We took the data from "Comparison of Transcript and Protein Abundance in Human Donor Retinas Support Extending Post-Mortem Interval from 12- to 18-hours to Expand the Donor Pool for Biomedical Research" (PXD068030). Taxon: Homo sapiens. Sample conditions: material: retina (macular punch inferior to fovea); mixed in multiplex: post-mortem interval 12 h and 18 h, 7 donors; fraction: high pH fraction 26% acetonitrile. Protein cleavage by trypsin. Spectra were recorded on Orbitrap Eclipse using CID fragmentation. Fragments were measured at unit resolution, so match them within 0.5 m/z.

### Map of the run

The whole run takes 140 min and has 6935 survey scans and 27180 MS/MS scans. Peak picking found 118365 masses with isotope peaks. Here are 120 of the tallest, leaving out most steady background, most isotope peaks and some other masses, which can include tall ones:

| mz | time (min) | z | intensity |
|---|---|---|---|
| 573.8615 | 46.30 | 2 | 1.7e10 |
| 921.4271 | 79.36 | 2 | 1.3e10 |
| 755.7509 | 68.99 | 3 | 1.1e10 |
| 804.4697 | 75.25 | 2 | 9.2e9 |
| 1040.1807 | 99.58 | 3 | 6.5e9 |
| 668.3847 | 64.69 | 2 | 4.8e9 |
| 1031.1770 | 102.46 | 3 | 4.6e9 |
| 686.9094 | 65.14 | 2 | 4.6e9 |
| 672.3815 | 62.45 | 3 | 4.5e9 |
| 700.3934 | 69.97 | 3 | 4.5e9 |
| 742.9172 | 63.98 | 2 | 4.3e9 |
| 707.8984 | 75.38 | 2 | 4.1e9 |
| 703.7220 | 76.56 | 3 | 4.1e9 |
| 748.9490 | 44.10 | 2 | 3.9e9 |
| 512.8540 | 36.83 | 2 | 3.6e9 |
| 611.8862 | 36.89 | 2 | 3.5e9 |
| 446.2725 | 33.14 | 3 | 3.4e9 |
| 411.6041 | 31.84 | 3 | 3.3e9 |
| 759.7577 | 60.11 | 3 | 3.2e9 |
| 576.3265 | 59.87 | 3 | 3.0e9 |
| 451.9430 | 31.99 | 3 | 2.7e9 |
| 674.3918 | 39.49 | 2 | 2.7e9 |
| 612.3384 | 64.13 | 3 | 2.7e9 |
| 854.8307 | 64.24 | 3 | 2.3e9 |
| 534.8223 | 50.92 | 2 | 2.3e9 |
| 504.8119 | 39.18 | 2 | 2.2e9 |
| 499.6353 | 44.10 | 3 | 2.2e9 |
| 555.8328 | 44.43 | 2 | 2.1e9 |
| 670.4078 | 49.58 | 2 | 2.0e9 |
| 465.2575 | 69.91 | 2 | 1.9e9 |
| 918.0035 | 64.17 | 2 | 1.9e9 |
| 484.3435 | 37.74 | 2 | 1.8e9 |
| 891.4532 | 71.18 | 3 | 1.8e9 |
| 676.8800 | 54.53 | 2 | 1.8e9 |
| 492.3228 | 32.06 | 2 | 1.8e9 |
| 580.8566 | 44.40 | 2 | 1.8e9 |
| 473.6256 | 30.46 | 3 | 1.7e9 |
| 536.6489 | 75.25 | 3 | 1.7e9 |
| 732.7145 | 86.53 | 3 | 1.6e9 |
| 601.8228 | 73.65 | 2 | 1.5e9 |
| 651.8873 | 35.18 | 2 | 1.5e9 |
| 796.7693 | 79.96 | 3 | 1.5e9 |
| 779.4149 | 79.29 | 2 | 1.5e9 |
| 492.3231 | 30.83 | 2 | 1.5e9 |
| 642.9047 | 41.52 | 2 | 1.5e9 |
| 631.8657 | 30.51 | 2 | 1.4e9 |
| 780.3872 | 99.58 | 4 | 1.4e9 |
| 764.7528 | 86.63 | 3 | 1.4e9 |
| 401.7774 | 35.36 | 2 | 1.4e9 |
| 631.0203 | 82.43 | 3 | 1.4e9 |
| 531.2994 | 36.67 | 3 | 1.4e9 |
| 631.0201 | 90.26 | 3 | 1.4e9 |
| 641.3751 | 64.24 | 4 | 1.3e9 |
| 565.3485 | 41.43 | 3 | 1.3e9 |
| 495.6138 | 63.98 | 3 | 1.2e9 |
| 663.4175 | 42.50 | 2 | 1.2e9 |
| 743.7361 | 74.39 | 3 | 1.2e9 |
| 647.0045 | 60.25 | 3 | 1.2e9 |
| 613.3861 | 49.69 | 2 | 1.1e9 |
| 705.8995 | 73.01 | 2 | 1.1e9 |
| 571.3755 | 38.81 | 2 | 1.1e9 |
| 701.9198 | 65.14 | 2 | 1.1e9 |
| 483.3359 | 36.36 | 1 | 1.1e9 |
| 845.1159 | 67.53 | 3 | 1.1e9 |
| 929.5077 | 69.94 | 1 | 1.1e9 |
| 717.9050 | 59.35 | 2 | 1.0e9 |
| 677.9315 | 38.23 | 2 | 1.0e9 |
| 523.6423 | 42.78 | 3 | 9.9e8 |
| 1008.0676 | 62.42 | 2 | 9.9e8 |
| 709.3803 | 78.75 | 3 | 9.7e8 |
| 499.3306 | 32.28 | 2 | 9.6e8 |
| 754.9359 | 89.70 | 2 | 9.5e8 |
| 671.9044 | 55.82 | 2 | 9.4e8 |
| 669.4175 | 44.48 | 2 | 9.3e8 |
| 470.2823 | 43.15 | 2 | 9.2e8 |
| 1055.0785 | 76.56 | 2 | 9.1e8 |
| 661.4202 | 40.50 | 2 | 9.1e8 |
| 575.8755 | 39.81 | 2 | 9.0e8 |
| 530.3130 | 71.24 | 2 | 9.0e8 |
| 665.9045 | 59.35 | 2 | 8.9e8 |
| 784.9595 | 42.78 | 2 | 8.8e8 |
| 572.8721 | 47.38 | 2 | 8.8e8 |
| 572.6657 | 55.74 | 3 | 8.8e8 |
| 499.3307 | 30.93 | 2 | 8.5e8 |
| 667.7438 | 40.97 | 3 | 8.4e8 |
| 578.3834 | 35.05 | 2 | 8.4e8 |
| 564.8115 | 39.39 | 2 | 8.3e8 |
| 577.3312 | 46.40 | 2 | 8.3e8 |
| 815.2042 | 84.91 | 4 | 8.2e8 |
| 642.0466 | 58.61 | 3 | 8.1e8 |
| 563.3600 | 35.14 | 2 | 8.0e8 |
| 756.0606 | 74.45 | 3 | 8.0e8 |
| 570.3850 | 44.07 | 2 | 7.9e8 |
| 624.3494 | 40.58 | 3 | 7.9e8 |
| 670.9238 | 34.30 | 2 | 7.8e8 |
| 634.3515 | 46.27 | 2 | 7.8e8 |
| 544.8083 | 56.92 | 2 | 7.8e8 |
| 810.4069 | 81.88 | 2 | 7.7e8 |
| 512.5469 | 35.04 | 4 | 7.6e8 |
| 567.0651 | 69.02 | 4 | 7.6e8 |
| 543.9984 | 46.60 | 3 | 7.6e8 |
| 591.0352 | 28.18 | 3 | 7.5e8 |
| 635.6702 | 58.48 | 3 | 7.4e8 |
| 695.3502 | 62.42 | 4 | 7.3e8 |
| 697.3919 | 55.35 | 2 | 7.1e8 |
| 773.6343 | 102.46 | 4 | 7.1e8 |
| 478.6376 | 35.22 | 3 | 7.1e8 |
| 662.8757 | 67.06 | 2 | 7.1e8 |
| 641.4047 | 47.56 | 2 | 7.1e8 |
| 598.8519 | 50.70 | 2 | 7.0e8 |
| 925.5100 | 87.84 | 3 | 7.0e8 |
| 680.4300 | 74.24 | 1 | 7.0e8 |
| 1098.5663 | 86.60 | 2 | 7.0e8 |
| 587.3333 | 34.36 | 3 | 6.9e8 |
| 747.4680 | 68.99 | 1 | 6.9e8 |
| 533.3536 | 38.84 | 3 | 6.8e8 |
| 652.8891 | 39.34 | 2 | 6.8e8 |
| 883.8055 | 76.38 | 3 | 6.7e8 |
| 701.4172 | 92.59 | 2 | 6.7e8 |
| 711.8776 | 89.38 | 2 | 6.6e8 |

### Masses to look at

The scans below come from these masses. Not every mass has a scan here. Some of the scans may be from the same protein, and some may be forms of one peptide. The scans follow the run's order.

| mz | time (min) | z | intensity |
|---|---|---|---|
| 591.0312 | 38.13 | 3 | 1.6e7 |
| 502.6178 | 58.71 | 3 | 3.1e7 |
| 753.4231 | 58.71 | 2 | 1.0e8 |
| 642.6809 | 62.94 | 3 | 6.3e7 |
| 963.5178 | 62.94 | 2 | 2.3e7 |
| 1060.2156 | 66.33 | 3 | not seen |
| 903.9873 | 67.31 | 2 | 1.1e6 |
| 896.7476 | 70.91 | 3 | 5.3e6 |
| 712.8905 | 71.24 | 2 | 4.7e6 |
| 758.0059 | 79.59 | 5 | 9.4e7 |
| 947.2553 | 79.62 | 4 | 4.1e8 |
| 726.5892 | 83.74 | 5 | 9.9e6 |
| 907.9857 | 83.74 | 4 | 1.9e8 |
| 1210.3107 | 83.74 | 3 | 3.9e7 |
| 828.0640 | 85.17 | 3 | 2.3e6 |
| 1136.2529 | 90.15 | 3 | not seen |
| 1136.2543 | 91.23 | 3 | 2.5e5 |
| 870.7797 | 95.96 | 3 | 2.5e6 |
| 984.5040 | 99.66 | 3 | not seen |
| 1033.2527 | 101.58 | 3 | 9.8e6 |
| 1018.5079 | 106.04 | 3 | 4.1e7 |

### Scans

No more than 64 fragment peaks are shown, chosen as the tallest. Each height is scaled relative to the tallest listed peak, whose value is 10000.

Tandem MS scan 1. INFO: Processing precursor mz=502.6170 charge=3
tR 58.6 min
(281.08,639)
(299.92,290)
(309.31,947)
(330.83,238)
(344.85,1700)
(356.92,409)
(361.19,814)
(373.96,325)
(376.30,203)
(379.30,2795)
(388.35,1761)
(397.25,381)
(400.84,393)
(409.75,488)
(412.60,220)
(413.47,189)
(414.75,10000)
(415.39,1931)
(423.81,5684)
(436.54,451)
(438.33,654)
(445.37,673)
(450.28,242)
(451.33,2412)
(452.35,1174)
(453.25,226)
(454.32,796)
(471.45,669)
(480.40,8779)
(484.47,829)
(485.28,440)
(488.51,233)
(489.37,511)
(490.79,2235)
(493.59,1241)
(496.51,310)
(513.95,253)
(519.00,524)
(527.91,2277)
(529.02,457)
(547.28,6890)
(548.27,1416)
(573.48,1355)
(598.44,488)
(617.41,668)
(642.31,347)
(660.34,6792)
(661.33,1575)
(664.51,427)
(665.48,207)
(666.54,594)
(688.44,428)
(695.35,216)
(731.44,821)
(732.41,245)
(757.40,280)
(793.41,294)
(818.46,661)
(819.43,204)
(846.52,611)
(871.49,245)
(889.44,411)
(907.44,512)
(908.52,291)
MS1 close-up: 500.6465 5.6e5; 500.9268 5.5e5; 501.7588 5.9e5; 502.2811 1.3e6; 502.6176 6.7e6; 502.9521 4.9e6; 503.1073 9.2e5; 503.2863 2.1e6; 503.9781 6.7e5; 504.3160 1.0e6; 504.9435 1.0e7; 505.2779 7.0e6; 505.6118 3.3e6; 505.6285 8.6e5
Candidates:
#1 [TMTpro]-ALQASALN[Deamidated]AWR	95%
Protein: Fructose-bisphosphate aldolase C (ALDOC, P09972)
Labelled peaks:
414.75: b6-H2O²⁺
480.40: b7²⁺
547.28: y4
660.34: y5
423.81: b6²⁺
379.30: b5-H2O²⁺
388.35: b5²⁺
344.85: b4²⁺
661.33: y5 isotope
548.27: y4 isotope
573.48: b9²⁺
309.31: b3²⁺
731.44: y6
361.19: y2
445.37: y8²⁺
617.41: b3
818.46: y7
846.52: b6
489.37: b2
409.75: y7²⁺
688.44: b4
889.44: y8
732.41: y6 isotope
330.83: y5²⁺
819.43: y7 isotope
376.30: b1

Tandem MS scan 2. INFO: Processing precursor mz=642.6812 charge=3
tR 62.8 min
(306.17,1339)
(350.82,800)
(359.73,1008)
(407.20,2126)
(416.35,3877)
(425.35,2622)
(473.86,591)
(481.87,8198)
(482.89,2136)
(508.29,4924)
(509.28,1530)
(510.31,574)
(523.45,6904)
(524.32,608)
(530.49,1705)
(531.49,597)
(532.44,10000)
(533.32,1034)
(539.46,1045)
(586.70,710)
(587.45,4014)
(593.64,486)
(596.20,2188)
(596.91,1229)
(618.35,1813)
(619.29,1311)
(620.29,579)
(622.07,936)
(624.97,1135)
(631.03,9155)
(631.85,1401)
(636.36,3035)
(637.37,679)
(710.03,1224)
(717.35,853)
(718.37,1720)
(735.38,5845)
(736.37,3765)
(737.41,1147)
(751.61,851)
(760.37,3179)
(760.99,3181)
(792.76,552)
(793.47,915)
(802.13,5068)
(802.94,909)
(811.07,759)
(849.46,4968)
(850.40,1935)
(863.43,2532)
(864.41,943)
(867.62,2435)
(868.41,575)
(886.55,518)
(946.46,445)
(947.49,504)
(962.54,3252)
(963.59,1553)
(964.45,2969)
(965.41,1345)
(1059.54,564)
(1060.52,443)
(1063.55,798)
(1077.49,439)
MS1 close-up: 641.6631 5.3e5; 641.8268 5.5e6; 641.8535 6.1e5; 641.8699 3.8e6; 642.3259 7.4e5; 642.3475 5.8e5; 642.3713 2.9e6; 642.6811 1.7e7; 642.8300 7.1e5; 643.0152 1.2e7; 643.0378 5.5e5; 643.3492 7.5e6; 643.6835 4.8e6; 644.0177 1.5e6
Candidates:
#1 [TMTpro]-DNTTLLTQVQTTMR	99%
Protein: Dynactin subunit 2 (DCTN2, Q13561)
Labelled peaks:
532.44: b7²⁺
523.45: b7-H2O²⁺
735.38: y6
802.13: b12-H2O²⁺
849.46: b5
508.29: y4
962.54: b6
760.37: b11²⁺
636.36: y5
964.45: y8
863.43: y7
867.62: b13-H2O²⁺
596.20: b8²⁺ or y10²⁺
407.20: y3
850.40: b5 isotope
618.35: b3-NH3 or y5-H2O
718.37: b4-H2O or y6-NH3
963.59: b6 isotope
509.28: y4 isotope
965.41: y8 isotope
306.17: y2
710.03: b10²⁺
539.46: y9²⁺
864.41: y7 isotope
717.35: y6-H2O
751.61: b11-H2O²⁺
1063.55: b7
811.07: b12²⁺
637.37: y5 isotope
473.86: y8-H2O²⁺
1059.54: y9-H2O
947.49: y8-NH3
946.46: y8-H2O
1077.49: y9

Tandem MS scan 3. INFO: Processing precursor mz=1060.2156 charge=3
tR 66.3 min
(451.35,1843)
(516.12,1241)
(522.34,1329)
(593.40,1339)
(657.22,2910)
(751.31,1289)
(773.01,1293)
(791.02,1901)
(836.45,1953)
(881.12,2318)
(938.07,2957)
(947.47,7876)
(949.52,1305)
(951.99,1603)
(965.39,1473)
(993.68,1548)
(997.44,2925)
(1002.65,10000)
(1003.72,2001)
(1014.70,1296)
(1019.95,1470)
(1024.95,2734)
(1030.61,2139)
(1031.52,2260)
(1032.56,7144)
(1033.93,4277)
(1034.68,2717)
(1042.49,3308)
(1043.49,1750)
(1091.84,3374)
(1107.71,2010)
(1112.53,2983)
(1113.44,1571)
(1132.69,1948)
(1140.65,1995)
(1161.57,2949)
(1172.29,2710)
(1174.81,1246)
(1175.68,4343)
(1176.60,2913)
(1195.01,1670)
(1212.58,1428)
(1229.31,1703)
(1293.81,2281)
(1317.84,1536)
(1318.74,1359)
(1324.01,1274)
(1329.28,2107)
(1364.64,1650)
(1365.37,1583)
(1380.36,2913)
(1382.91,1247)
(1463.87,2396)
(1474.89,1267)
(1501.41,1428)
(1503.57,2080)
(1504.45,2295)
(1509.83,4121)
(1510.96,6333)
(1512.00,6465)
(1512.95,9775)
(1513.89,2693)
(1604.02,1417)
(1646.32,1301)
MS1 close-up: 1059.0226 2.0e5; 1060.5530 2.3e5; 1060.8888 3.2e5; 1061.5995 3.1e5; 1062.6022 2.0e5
Candidates:
#1 [TMTpro]-DIFAMDDK[TMTpro]SENEPIENEAAK[TMTpro]	99%
Protein: Succinate--CoA ligase [GDP-forming] subunit beta, mitochondrial (SUCLG2, Q96I99)
Labelled peaks:
1002.65: b12²⁺
947.47: y6-H2O
1175.68: y8
1033.93: y13²⁺
1091.84: y14²⁺
1042.49: b13-H2O²⁺ or b13-NH3²⁺
1112.53: b7
938.07: b11²⁺
997.44: b6
1176.60: y8 isotope
1380.36: y19²⁺
1172.29: b15²⁺
881.12: b10²⁺
1293.81: b17²⁺
1329.28: b18²⁺
1107.71: b14²⁺
836.45: y5
451.35: y1
1229.31: b16²⁺
1364.64: b19²⁺
1113.44: b7 isotope
993.68: b12-H2O²⁺
965.39: y6
593.40: y3
522.34: y2
773.01: b8²⁺
751.31: b4
1324.01: y18²⁺

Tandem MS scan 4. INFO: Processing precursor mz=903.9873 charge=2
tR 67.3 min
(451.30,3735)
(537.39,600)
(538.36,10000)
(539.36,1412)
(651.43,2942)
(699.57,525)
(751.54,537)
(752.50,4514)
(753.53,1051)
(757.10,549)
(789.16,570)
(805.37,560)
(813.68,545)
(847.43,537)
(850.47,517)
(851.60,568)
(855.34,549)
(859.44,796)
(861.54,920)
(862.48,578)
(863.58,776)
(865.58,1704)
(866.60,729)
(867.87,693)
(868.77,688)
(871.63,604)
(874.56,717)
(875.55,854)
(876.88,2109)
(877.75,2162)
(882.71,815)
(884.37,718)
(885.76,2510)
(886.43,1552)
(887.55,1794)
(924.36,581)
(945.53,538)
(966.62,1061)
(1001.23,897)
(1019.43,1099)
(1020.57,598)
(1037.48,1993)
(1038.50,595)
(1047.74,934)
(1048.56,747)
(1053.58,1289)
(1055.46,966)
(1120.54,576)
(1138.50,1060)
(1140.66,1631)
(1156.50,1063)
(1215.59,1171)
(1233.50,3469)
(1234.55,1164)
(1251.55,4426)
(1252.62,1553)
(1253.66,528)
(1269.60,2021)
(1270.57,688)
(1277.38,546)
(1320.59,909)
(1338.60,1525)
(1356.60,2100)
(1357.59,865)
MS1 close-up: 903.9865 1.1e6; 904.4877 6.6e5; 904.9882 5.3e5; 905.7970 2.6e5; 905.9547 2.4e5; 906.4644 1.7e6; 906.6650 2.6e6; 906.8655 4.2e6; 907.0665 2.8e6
Candidates:
#1 DSTYSLSSTLTLSK[TMTpro]	99%
Protein: Immunoglobulin kappa constant (IGKC, P01834) (or a close relative)
Labelled peaks:
538.36: y2
752.50: y4
1251.55: b12-H2O
451.30: y1
651.43: y3
1356.60: b13
1269.60: b12
1037.48: b10-H2O
865.58: y5
1140.66: y8
1252.62: b12-H2O isotope
1338.60: b13-H2O
539.36: y2 isotope
1053.58: y7
1156.50: b11
966.62: y6
1138.50: b11-H2O
753.53: y4 isotope
1055.46: b10
1357.59: b13 isotope
866.60: y5 isotope
1270.57: b12 isotope
1038.50: b10-H2O isotope
924.36: b9-H2O

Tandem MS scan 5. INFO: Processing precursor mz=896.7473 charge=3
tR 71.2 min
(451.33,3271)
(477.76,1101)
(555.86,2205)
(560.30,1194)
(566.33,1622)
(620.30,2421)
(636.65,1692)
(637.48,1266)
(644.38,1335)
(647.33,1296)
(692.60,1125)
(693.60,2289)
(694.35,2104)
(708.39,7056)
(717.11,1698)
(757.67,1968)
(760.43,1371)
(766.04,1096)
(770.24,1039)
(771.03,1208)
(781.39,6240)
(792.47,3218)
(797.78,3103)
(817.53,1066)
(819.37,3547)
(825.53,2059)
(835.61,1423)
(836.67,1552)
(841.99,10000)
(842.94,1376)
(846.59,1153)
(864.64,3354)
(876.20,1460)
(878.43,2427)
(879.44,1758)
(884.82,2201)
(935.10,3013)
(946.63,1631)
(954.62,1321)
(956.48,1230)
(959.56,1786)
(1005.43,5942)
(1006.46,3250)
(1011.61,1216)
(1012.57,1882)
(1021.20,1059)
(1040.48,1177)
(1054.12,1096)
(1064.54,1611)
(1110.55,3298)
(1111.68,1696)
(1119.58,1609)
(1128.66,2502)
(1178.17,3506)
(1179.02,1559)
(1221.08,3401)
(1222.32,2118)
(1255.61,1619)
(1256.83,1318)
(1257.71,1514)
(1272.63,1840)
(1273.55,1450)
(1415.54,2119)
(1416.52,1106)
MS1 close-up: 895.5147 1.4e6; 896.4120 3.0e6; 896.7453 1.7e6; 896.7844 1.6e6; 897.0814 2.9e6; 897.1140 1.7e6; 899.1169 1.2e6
Candidates:
#1 [TMTpro]-EWPYC[Carbamidomethyl]SQC[Carbamidomethyl]PAVWN[Deamidated]GSGAVSAR selected as M+1	65%
#2 anything else	35%
Protein: Syntaxin-binding protein 3 (STXBP3, O00186), if the peptide is right
Labelled peaks:
841.99: b11²⁺
1005.43: y10
819.37: y9
1178.17: b18²⁺
1006.46: y10 isotope
792.47: b10²⁺
935.10: b12²⁺
1128.66: b17²⁺
620.30: b2
1415.54: b8
1272.63: y13
717.11: y14²⁺ or b3
636.65: y13²⁺
1255.61: b7
1064.54: b15²⁺
1273.55: y13 isotope
647.33: y7
560.30: y6
1040.48: b5
1416.52: b8 isotope
1021.20: b14²⁺

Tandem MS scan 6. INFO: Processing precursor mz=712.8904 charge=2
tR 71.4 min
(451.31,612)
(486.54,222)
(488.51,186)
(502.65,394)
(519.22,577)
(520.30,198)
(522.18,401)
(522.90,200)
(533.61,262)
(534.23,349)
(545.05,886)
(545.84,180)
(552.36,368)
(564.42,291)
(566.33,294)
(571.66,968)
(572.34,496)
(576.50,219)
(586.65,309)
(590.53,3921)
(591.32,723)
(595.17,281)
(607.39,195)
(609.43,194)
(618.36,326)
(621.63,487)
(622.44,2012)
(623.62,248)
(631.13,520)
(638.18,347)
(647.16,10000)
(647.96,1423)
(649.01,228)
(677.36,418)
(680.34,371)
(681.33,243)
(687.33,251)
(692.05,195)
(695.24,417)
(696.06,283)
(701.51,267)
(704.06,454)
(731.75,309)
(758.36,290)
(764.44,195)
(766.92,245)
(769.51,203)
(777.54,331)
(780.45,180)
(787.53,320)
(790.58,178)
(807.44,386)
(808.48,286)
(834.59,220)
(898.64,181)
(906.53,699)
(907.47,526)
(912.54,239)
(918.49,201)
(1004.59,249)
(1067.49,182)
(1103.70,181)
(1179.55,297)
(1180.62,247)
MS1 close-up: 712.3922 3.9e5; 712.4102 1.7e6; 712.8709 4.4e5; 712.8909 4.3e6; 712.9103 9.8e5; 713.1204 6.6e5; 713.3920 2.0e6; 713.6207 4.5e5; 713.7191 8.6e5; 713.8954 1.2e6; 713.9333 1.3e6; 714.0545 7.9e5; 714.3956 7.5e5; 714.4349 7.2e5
Candidates:
#1 [TMTpro]-SGTASVVC[Carbamidomethyl]LLN	70%
#2 anything else	30%
Protein: Immunoglobulin kappa constant (IGKC, P01834) (or a close relative), if the peptide is right
Labelled peaks:
906.53: b7
519.22: y4
807.44: b6
618.36: y5
1179.55: b9
1180.62: b9 isotope
520.30: y4 isotope

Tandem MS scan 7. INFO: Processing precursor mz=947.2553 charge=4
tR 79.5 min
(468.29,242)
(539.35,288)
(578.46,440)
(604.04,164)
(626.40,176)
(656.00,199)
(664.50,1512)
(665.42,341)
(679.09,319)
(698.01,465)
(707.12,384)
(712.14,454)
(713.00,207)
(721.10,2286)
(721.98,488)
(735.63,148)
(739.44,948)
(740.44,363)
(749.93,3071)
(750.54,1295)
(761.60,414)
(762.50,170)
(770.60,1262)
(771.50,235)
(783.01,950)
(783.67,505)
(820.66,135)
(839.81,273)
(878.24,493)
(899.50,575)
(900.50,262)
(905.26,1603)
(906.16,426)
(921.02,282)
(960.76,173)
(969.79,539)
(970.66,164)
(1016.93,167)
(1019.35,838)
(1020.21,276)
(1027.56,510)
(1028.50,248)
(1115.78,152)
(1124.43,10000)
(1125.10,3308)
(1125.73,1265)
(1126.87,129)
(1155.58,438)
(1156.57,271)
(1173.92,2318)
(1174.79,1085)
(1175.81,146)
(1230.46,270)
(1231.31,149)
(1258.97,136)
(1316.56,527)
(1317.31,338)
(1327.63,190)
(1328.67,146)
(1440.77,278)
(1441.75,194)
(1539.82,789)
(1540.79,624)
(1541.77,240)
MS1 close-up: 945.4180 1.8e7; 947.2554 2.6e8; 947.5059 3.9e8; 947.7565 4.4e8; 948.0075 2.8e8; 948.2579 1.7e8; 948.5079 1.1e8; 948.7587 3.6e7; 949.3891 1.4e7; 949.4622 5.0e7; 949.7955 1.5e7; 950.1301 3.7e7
Candidates:
#1 [TMTpro]-YASIC[Carbamidomethyl]QQN[Deamidated]GIVPIVEPEILPDGDHDLK[TMTpro]R	90%
Protein: Fructose-bisphosphate aldolase C (ALDOC, P09972) (or a close relative)
Labelled peaks:
1124.43: y17²⁺
749.93: y17³⁺
1173.92: y18²⁺
721.10: b10²⁺
905.26: y13²⁺
664.50: b9²⁺
770.60: b11²⁺
783.01: y18³⁺
739.44: b4
1019.35: y15²⁺
1539.82: b11
1540.79: b11 isotope
899.50: b5
969.79: y14²⁺
1316.56: y21²⁺
1027.56: b6
1155.58: b7
740.44: b4 isotope
679.09: y9²⁺
539.35: b2
1440.77: b10
1156.57: b7 isotope
1230.46: y19²⁺
900.50: b5 isotope
1028.50: b6 isotope
468.29: b1
1441.75: b10 isotope
626.40: b3

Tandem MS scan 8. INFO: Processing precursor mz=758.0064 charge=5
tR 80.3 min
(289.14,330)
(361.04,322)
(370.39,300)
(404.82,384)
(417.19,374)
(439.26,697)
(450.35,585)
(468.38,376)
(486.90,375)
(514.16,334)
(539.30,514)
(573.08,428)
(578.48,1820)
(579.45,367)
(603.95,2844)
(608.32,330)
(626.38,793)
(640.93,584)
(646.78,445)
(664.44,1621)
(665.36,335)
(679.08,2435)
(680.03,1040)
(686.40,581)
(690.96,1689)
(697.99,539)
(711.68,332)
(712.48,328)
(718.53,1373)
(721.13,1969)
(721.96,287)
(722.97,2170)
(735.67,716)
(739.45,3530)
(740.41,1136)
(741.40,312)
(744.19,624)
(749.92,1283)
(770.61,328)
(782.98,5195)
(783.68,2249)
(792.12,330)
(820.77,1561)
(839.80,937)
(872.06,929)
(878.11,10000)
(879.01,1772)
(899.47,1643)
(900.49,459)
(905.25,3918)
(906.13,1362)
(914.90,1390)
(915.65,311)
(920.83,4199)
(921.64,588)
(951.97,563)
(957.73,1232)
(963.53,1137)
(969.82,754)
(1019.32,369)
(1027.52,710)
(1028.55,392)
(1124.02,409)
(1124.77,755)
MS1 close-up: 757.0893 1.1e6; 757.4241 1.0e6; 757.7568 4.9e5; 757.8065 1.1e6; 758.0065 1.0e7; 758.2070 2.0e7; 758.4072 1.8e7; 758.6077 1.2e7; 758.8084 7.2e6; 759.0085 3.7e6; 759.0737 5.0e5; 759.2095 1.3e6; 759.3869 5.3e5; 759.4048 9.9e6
The same neutral mass as scan 7, at another charge. Recurring here: that scan's b6, b9²⁺, y9²⁺, y13²⁺, y15²⁺, y17²⁺, y17³⁺ and y18³⁺.
Candidates:
#1 [TMTpro]-YASIC[Carbamidomethyl]QQN[Deamidated]GIVPIVEPEILPDGDHDLK[TMTpro]R	90%
Protein: Fructose-bisphosphate aldolase C (ALDOC, P09972) (or a close relative)
Labelled peaks:
878.11: y21³⁺
782.98: y18³⁺
920.83: y22³⁺
905.25: y13²⁺
739.45: b4
679.08: y9²⁺
578.48: b7²⁺
899.47: b5
664.44: b9²⁺
820.77: y19³⁺
749.92: y17³⁺
963.53: y23³⁺
740.41: b4 isotope
839.80: y20³⁺
626.38: b3
1027.52: b6
539.30: b2
900.49: b5 isotope
1124.02: y17²⁺
1028.55: b6 isotope
468.38: b1
1019.32: y15²⁺
608.32: b3-H2O

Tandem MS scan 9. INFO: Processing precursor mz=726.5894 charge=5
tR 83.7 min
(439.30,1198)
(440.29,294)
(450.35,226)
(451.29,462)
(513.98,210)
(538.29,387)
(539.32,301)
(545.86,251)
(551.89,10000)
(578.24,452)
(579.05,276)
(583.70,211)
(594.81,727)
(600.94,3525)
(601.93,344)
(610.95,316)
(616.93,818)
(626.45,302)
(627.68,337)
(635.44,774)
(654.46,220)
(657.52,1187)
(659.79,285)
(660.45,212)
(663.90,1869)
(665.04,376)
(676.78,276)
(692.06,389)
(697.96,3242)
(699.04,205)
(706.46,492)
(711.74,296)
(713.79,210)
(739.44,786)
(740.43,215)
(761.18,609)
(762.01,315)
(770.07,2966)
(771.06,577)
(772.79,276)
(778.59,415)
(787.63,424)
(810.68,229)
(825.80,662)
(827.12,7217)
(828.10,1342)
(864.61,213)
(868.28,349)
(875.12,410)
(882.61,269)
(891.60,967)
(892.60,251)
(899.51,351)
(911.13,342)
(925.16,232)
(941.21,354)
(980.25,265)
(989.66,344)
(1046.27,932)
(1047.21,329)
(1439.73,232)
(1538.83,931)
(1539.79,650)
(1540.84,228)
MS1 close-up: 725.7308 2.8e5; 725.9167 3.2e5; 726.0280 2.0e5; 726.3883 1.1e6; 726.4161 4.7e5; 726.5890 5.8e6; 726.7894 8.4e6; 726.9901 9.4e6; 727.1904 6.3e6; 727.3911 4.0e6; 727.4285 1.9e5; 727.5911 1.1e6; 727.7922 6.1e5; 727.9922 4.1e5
Against scan 7, this peptide measures about 157.08 Da lighter. The peaks in common include scan 7's b3, b4 and b5. Moved by the same mass, divided by the ion's charge: that scan's y9²⁺ to 600.94 (y8²⁺ here), y13²⁺ to 827.12 (y12²⁺ here), y14²⁺ to 891.60 (y13²⁺ here), y15²⁺ to 941.21 (y14²⁺ here), y17²⁺ to 1046.27 (y16²⁺ here).
Candidates:
#1 [TMTpro]-YASIC[Carbamidomethyl]QQNGIVPIVEPEILPDGDHDLK[TMTpro]	99%
Protein: Fructose-bisphosphate aldolase C (ALDOC, P09972) (or a close relative)
Labelled peaks:
827.12: y12²⁺
600.94: y8²⁺
697.96: y16³⁺
770.07: b11²⁺
663.90: b9²⁺
657.52: y9²⁺
891.60: y13²⁺
1046.27: y16²⁺
1538.83: b11
739.44: b4
1539.79: b11 isotope
451.29: y1
875.12: b13²⁺
941.21: y14²⁺
899.51: b5
626.45: b3
1439.73: b10
740.43: b4 isotope

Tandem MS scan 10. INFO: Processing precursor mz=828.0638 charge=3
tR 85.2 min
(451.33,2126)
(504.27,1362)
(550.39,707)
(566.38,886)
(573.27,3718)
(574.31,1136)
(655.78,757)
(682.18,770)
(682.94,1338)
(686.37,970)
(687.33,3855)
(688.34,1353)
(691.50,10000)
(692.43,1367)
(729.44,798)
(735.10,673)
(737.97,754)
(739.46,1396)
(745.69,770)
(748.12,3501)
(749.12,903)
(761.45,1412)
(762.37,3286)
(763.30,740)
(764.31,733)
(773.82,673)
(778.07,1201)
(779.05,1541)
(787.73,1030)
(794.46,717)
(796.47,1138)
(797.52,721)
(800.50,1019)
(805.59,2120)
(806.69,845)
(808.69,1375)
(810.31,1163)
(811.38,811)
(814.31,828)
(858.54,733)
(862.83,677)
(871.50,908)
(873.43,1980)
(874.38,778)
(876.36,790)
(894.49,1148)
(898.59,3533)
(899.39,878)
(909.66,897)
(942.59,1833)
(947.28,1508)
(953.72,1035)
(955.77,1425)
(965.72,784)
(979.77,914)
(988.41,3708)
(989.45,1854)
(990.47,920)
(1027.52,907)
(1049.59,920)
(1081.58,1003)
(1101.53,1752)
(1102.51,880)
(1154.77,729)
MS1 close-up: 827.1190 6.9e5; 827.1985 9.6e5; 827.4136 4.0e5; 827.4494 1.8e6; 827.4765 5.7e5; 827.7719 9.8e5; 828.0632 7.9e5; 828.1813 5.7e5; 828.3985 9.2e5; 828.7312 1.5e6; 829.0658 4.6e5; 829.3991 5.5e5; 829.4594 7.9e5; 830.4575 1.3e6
Candidates:
#1 [TMTpro]-YQMSGPIDNAIDWNPDWR	90%
Protein: DNA-directed RNA polymerase III subunit RPC7-like (POLR3GL, Q9BT43)
Labelled peaks:
691.50: b10²⁺
687.33: y5
573.27: y4
988.41: y7
898.59: b13²⁺
748.12: b11²⁺
805.59: b12²⁺
873.43: y6
989.45: y7 isotope
1101.53: y8
955.77: b14²⁺
688.34: y5 isotope
796.47: b12-H2O²⁺ or b4-H2O
574.31: y4 isotope
1081.58: b7
871.50: b5
1102.51: y8 isotope
874.38: y6 isotope
655.78: b9²⁺
1154.77: b17²⁺

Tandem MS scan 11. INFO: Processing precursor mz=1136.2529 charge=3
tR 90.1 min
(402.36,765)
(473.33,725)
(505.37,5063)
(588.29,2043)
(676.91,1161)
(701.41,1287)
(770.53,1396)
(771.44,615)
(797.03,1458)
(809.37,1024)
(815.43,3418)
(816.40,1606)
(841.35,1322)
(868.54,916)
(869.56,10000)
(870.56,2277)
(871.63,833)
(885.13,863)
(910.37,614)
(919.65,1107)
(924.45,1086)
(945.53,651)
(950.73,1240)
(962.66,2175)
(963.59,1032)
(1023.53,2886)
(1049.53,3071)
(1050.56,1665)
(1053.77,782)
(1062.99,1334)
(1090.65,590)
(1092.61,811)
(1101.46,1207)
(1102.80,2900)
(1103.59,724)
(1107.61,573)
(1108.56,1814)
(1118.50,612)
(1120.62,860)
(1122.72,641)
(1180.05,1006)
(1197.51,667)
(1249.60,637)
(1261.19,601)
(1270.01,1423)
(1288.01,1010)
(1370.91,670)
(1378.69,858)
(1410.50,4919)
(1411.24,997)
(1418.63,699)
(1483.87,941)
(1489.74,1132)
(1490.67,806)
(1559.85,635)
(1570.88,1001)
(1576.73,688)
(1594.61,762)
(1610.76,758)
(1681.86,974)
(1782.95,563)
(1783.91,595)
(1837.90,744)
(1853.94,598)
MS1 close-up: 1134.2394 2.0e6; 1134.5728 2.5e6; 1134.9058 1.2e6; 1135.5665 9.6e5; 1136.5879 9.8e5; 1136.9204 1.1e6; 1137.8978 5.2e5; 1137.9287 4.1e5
Candidates:
#1 [TMTpro]-TVPPAVPGVTFLSGGQSEEEASFNLN[Deamidated]AINR	90%
#2 [TMTpro]-TVPPAVPGVTFLSGGQSEEEASFNLNAIN[Deamidated]R	5%
Protein: Fructose-bisphosphate aldolase C (ALDOC, P09972)
Labelled peaks (best match):
869.56: b6
505.37: b2
1410.50: b25²⁺
815.43: y7
1049.53: y9
1023.53: b8
870.56: b6 isotope
962.66: y18²⁺ or y8
588.29: y5
1050.56: y9 isotope
816.40: y7 isotope
1270.01: y24²⁺
770.53: b5
701.41: y6
950.73: b17²⁺
1489.74: y13-H2O
1180.05: b21²⁺
1570.88: b13
1483.87: b12
1120.62: y10
1378.69: y12
1092.61: y20²⁺
402.36: y3
1594.61: y14
473.33: y4
1576.73: y14-H2O
1370.91: b11
945.53: y8-NH3
1122.72: b9
1249.60: y11
1559.85: b28²⁺
771.44: b5 isotope

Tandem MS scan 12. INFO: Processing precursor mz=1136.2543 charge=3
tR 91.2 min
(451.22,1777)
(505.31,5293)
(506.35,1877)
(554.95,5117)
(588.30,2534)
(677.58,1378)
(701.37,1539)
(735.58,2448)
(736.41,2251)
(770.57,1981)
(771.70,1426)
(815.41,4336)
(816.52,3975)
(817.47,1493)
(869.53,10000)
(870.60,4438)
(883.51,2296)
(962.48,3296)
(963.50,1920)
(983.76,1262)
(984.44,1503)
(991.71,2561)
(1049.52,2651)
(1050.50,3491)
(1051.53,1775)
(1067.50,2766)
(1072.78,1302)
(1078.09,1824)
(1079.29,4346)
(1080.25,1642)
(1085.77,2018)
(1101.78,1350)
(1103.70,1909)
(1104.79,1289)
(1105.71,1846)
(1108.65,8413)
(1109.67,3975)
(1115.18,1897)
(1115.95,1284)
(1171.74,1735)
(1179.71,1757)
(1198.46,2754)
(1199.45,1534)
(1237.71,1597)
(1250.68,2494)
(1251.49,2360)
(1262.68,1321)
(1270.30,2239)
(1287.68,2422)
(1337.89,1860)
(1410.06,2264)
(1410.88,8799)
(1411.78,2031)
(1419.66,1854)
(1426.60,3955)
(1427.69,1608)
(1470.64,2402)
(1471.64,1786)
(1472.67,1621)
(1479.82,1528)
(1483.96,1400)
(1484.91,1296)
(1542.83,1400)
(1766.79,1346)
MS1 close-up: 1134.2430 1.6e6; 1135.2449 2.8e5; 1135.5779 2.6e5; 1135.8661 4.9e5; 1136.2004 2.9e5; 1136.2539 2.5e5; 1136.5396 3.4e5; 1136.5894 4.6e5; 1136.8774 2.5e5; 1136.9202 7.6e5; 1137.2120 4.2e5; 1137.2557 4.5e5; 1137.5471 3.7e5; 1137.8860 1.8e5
Candidates:
#1 [TMTpro]-TVPPAVPGVTFLSGGQSEEEASFNLNAIN[Deamidated]R	50%
#2 [TMTpro]-TVPPAVPGVTFLSGGQSEEEASFNLN[Deamidated]AINR	35%
#3 anything else	15%
Protein: Fructose-bisphosphate aldolase C (ALDOC, P09972)
Labelled peaks (best match):
869.53: b6
505.31: b2
870.60: b6 isotope
1079.29: b19²⁺
815.41: y7
962.48: y8
1049.52: y9
588.30: y5
1287.68: b23-H2O²⁺
1410.06: b25²⁺
770.57: b5
963.50: y8 isotope
506.35: b2 isotope
1179.71: b21²⁺
701.37: y6
1483.96: b12
1484.91: b12 isotope

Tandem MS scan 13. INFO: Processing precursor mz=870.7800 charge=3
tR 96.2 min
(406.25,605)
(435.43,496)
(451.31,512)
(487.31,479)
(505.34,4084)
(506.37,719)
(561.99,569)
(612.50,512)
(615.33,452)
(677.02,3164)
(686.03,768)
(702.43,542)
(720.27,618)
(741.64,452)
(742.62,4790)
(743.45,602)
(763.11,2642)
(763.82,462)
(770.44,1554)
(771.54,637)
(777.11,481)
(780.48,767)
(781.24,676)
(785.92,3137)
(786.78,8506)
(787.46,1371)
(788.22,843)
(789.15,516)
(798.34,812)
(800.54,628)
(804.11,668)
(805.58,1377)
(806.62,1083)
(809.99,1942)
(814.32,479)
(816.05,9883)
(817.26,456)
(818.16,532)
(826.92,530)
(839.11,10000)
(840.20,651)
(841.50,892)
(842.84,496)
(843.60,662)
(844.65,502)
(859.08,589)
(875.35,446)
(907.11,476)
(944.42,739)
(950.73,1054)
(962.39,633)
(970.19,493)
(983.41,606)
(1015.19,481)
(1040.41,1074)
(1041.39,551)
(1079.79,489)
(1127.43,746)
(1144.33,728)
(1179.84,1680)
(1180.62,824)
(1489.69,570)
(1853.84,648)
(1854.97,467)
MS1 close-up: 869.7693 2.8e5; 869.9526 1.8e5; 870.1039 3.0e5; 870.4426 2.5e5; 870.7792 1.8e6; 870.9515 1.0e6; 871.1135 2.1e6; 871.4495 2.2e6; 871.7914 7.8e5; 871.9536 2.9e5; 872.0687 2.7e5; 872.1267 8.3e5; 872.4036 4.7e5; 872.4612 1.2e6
Compared with scan 11, this peptide measures about 796.42 Da lighter. Shared peaks include that scan's b2, b5, b17²⁺ and b21²⁺. Moved by the same mass: that scan's y14 to 798.34 (y7 here).
Candidates:
#1 [TMTpro]-TVPPAVPGVTFLSGGQSEEEASF	90%
Protein: Fructose-bisphosphate aldolase C (ALDOC, P09972)
Labelled peaks:
742.62: b12²⁺
505.34: b2
677.02: b11-H2O²⁺
785.92: b13²⁺
1179.84: b21²⁺
770.44: b5
805.58: b14-H2O²⁺
1040.41: y10
950.73: b17²⁺
841.50: a6
798.34: y7
686.03: b11²⁺
1127.43: y11
1144.33: b20²⁺
506.37: b2 isotope
771.54: b5 isotope
983.41: y9
406.25: b1
1041.39: y10 isotope
1079.79: b19²⁺
1015.19: b18²⁺
777.11: b13-H2O²⁺
487.31: b2-H2O
907.11: b16²⁺

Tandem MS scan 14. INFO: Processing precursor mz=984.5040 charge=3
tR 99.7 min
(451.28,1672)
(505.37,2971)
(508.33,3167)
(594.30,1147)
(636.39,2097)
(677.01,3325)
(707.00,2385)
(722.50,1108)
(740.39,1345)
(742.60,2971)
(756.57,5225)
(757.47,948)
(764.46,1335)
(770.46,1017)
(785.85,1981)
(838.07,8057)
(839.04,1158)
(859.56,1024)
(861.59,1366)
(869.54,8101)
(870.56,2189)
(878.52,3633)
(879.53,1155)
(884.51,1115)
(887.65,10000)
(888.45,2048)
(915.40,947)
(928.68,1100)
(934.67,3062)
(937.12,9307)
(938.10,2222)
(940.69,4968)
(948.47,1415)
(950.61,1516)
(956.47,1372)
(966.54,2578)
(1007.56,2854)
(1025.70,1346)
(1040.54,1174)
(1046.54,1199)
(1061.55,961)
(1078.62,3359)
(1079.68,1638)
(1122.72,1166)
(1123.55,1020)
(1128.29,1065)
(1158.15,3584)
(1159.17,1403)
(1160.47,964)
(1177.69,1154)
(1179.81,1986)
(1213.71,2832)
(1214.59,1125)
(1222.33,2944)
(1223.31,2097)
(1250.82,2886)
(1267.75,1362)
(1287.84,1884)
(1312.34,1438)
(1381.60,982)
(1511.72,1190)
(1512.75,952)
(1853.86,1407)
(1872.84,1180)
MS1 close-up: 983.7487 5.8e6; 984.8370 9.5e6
Compared with scan 13, this peptide measures about 341.17 Da heavier. Recurring here: that scan's b2, b5, b13²⁺, b17²⁺ and b21²⁺. Moved by the same mass: scan 13's y10 to 1381.60 (y13 here).
Candidates:
#1 [TMTpro]-TVPPAVPGVTFLSGGQSEEEASFNLN	90%
#2 [TMTpro]-SLDWNAEYEVYVVAENQQGK[TMTpro] selected as M+1	5%
Protein: Fructose-bisphosphate aldolase C (ALDOC, P09972)
Labelled peaks (best match):
869.54: b6
505.37: b2
742.60: b12²⁺ or a5
966.54: b7
870.56: b6 isotope
1179.81: b21²⁺
785.85: b13²⁺
1287.84: b23-H2O²⁺
950.61: b17²⁺
948.47: b7-H2O
1267.75: y11
1122.72: b9
594.30: y5
1123.55: b9 isotope
770.46: b5
1381.60: y13

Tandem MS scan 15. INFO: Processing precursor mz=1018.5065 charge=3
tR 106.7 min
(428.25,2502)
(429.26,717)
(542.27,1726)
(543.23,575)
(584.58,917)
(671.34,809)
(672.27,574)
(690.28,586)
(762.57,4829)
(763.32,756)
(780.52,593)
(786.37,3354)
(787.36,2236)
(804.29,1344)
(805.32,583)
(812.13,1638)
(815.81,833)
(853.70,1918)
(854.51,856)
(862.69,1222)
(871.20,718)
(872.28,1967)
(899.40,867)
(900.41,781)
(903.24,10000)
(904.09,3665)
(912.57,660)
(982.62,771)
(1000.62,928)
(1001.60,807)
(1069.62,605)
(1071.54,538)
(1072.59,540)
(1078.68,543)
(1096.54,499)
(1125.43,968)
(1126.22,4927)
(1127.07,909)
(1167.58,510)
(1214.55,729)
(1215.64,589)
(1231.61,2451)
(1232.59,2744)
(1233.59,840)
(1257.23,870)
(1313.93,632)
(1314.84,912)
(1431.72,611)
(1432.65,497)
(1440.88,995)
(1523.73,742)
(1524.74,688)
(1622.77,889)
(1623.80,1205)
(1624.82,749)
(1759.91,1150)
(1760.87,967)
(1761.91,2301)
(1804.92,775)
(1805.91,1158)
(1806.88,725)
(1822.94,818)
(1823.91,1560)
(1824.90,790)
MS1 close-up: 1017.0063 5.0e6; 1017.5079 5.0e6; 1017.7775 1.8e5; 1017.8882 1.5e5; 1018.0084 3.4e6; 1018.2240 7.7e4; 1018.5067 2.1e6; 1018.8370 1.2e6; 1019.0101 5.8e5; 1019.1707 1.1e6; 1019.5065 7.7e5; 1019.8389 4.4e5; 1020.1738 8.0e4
Candidates:
#1 [TMTpro]-DAIMETMADQIVTVC[Carbamidomethyl]ATLDENPGVR	99%
Protein: Syntaxin-binding protein 3 (STXBP3, O00186)
Labelled peaks:
903.24: b14-H2O²⁺
762.57: b11²⁺
786.37: y7
428.25: y4
1231.61: y11
853.70: b13-H2O²⁺
542.27: y5
812.13: b12²⁺
862.69: b13²⁺
1805.91: b14-NH3
1000.62: y9
1622.77: b12
899.40: y8
1822.94: b14
671.34: y6
1804.92: b14-H2O
982.62: y9-H2O
1523.73: b11
1214.55: y11-NH3
1806.88: b14-NH3 isotope
429.26: y4 isotope
1524.74: b11 isotope
1431.72: y13
1215.64: y11-NH3 isotope
543.23: y5 isotope
1071.54: y10
1167.58: b8
1096.54: b7
1432.65: y13 isotope

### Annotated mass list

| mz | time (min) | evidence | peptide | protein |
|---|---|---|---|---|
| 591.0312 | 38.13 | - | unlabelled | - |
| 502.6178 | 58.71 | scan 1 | [TMTpro]-ALQASALN[Deamidated]AWR | ALDOC |
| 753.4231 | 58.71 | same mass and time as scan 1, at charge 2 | [TMTpro]-ALQASALN[Deamidated]AWR | ALDOC |
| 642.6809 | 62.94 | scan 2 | [TMTpro]-DNTTLLTQVQTTMR | DCTN2 |
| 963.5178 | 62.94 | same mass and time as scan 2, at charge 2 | [TMTpro]-DNTTLLTQVQTTMR | DCTN2 |
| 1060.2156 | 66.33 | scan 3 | [TMTpro]-DIFAMDDK[TMTpro]SENEPIENEAAK[TMTpro] | SUCLG2 |
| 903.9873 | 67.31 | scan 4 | DSTYSLSSTLTLSK[TMTpro] | IGKC (or a close relative) |
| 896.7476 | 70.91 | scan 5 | [TMTpro]-EWPYC[Carbamidomethyl]SQC[Carbamidomethyl]PAVWN[Deamidated]GSGAVSAR selected as M+1 (uncertain) | STXBP3, if the peptide is right |
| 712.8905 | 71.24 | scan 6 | [TMTpro]-SGTASVVC[Carbamidomethyl]LLN (uncertain) | IGKC (or a close relative), if the peptide is right |
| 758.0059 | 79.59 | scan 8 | [TMTpro]-YASIC[Carbamidomethyl]QQN[Deamidated]GIVPIVEPEILPDGDHDLK[TMTpro]R | ALDOC (or a close relative) |
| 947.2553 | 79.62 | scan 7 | [TMTpro]-YASIC[Carbamidomethyl]QQN[Deamidated]GIVPIVEPEILPDGDHDLK[TMTpro]R | ALDOC (or a close relative) |
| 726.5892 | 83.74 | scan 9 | [TMTpro]-YASIC[Carbamidomethyl]QQNGIVPIVEPEILPDGDHDLK[TMTpro] | ALDOC (or a close relative) |
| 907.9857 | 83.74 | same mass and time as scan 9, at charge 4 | [TMTpro]-YASIC[Carbamidomethyl]QQNGIVPIVEPEILPDGDHDLK[TMTpro] | ALDOC (or a close relative) |
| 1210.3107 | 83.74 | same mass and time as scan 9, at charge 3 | [TMTpro]-YASIC[Carbamidomethyl]QQNGIVPIVEPEILPDGDHDLK[TMTpro] | ALDOC (or a close relative) |
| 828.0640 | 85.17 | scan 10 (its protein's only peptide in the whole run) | [TMTpro]-YQMSGPIDNAIDWNPDWR | POLR3GL (rests on one peptide) |
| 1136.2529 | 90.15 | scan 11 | [TMTpro]-TVPPAVPGVTFLSGGQSEEEASFNLN[Deamidated]AINR (site uncertain) | ALDOC |
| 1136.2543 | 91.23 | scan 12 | [TMTpro]-TVPPAVPGVTFLSGGQSEEEASFNLNAIN[Deamidated]R (site uncertain) | ALDOC |
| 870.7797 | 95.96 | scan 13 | [TMTpro]-TVPPAVPGVTFLSGGQSEEEASF | ALDOC |
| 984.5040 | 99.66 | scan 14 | [TMTpro]-TVPPAVPGVTFLSGGQSEEEASFNLN | ALDOC |
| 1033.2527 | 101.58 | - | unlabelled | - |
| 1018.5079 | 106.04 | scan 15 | [TMTpro]-DAIMETMADQIVTVC[Carbamidomethyl]ATLDENPGVR | STXBP3 |

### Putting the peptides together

- Scans 1, 7, 8, 9, 11, 12, 13 and 14: 6 peptides of Fructose-bisphosphate aldolase C (ALDOC, P09972). These scans cover residues 174-201, 260-289 and 305-315 of its 364 residues. 2 of the peptides could also come from a close relative.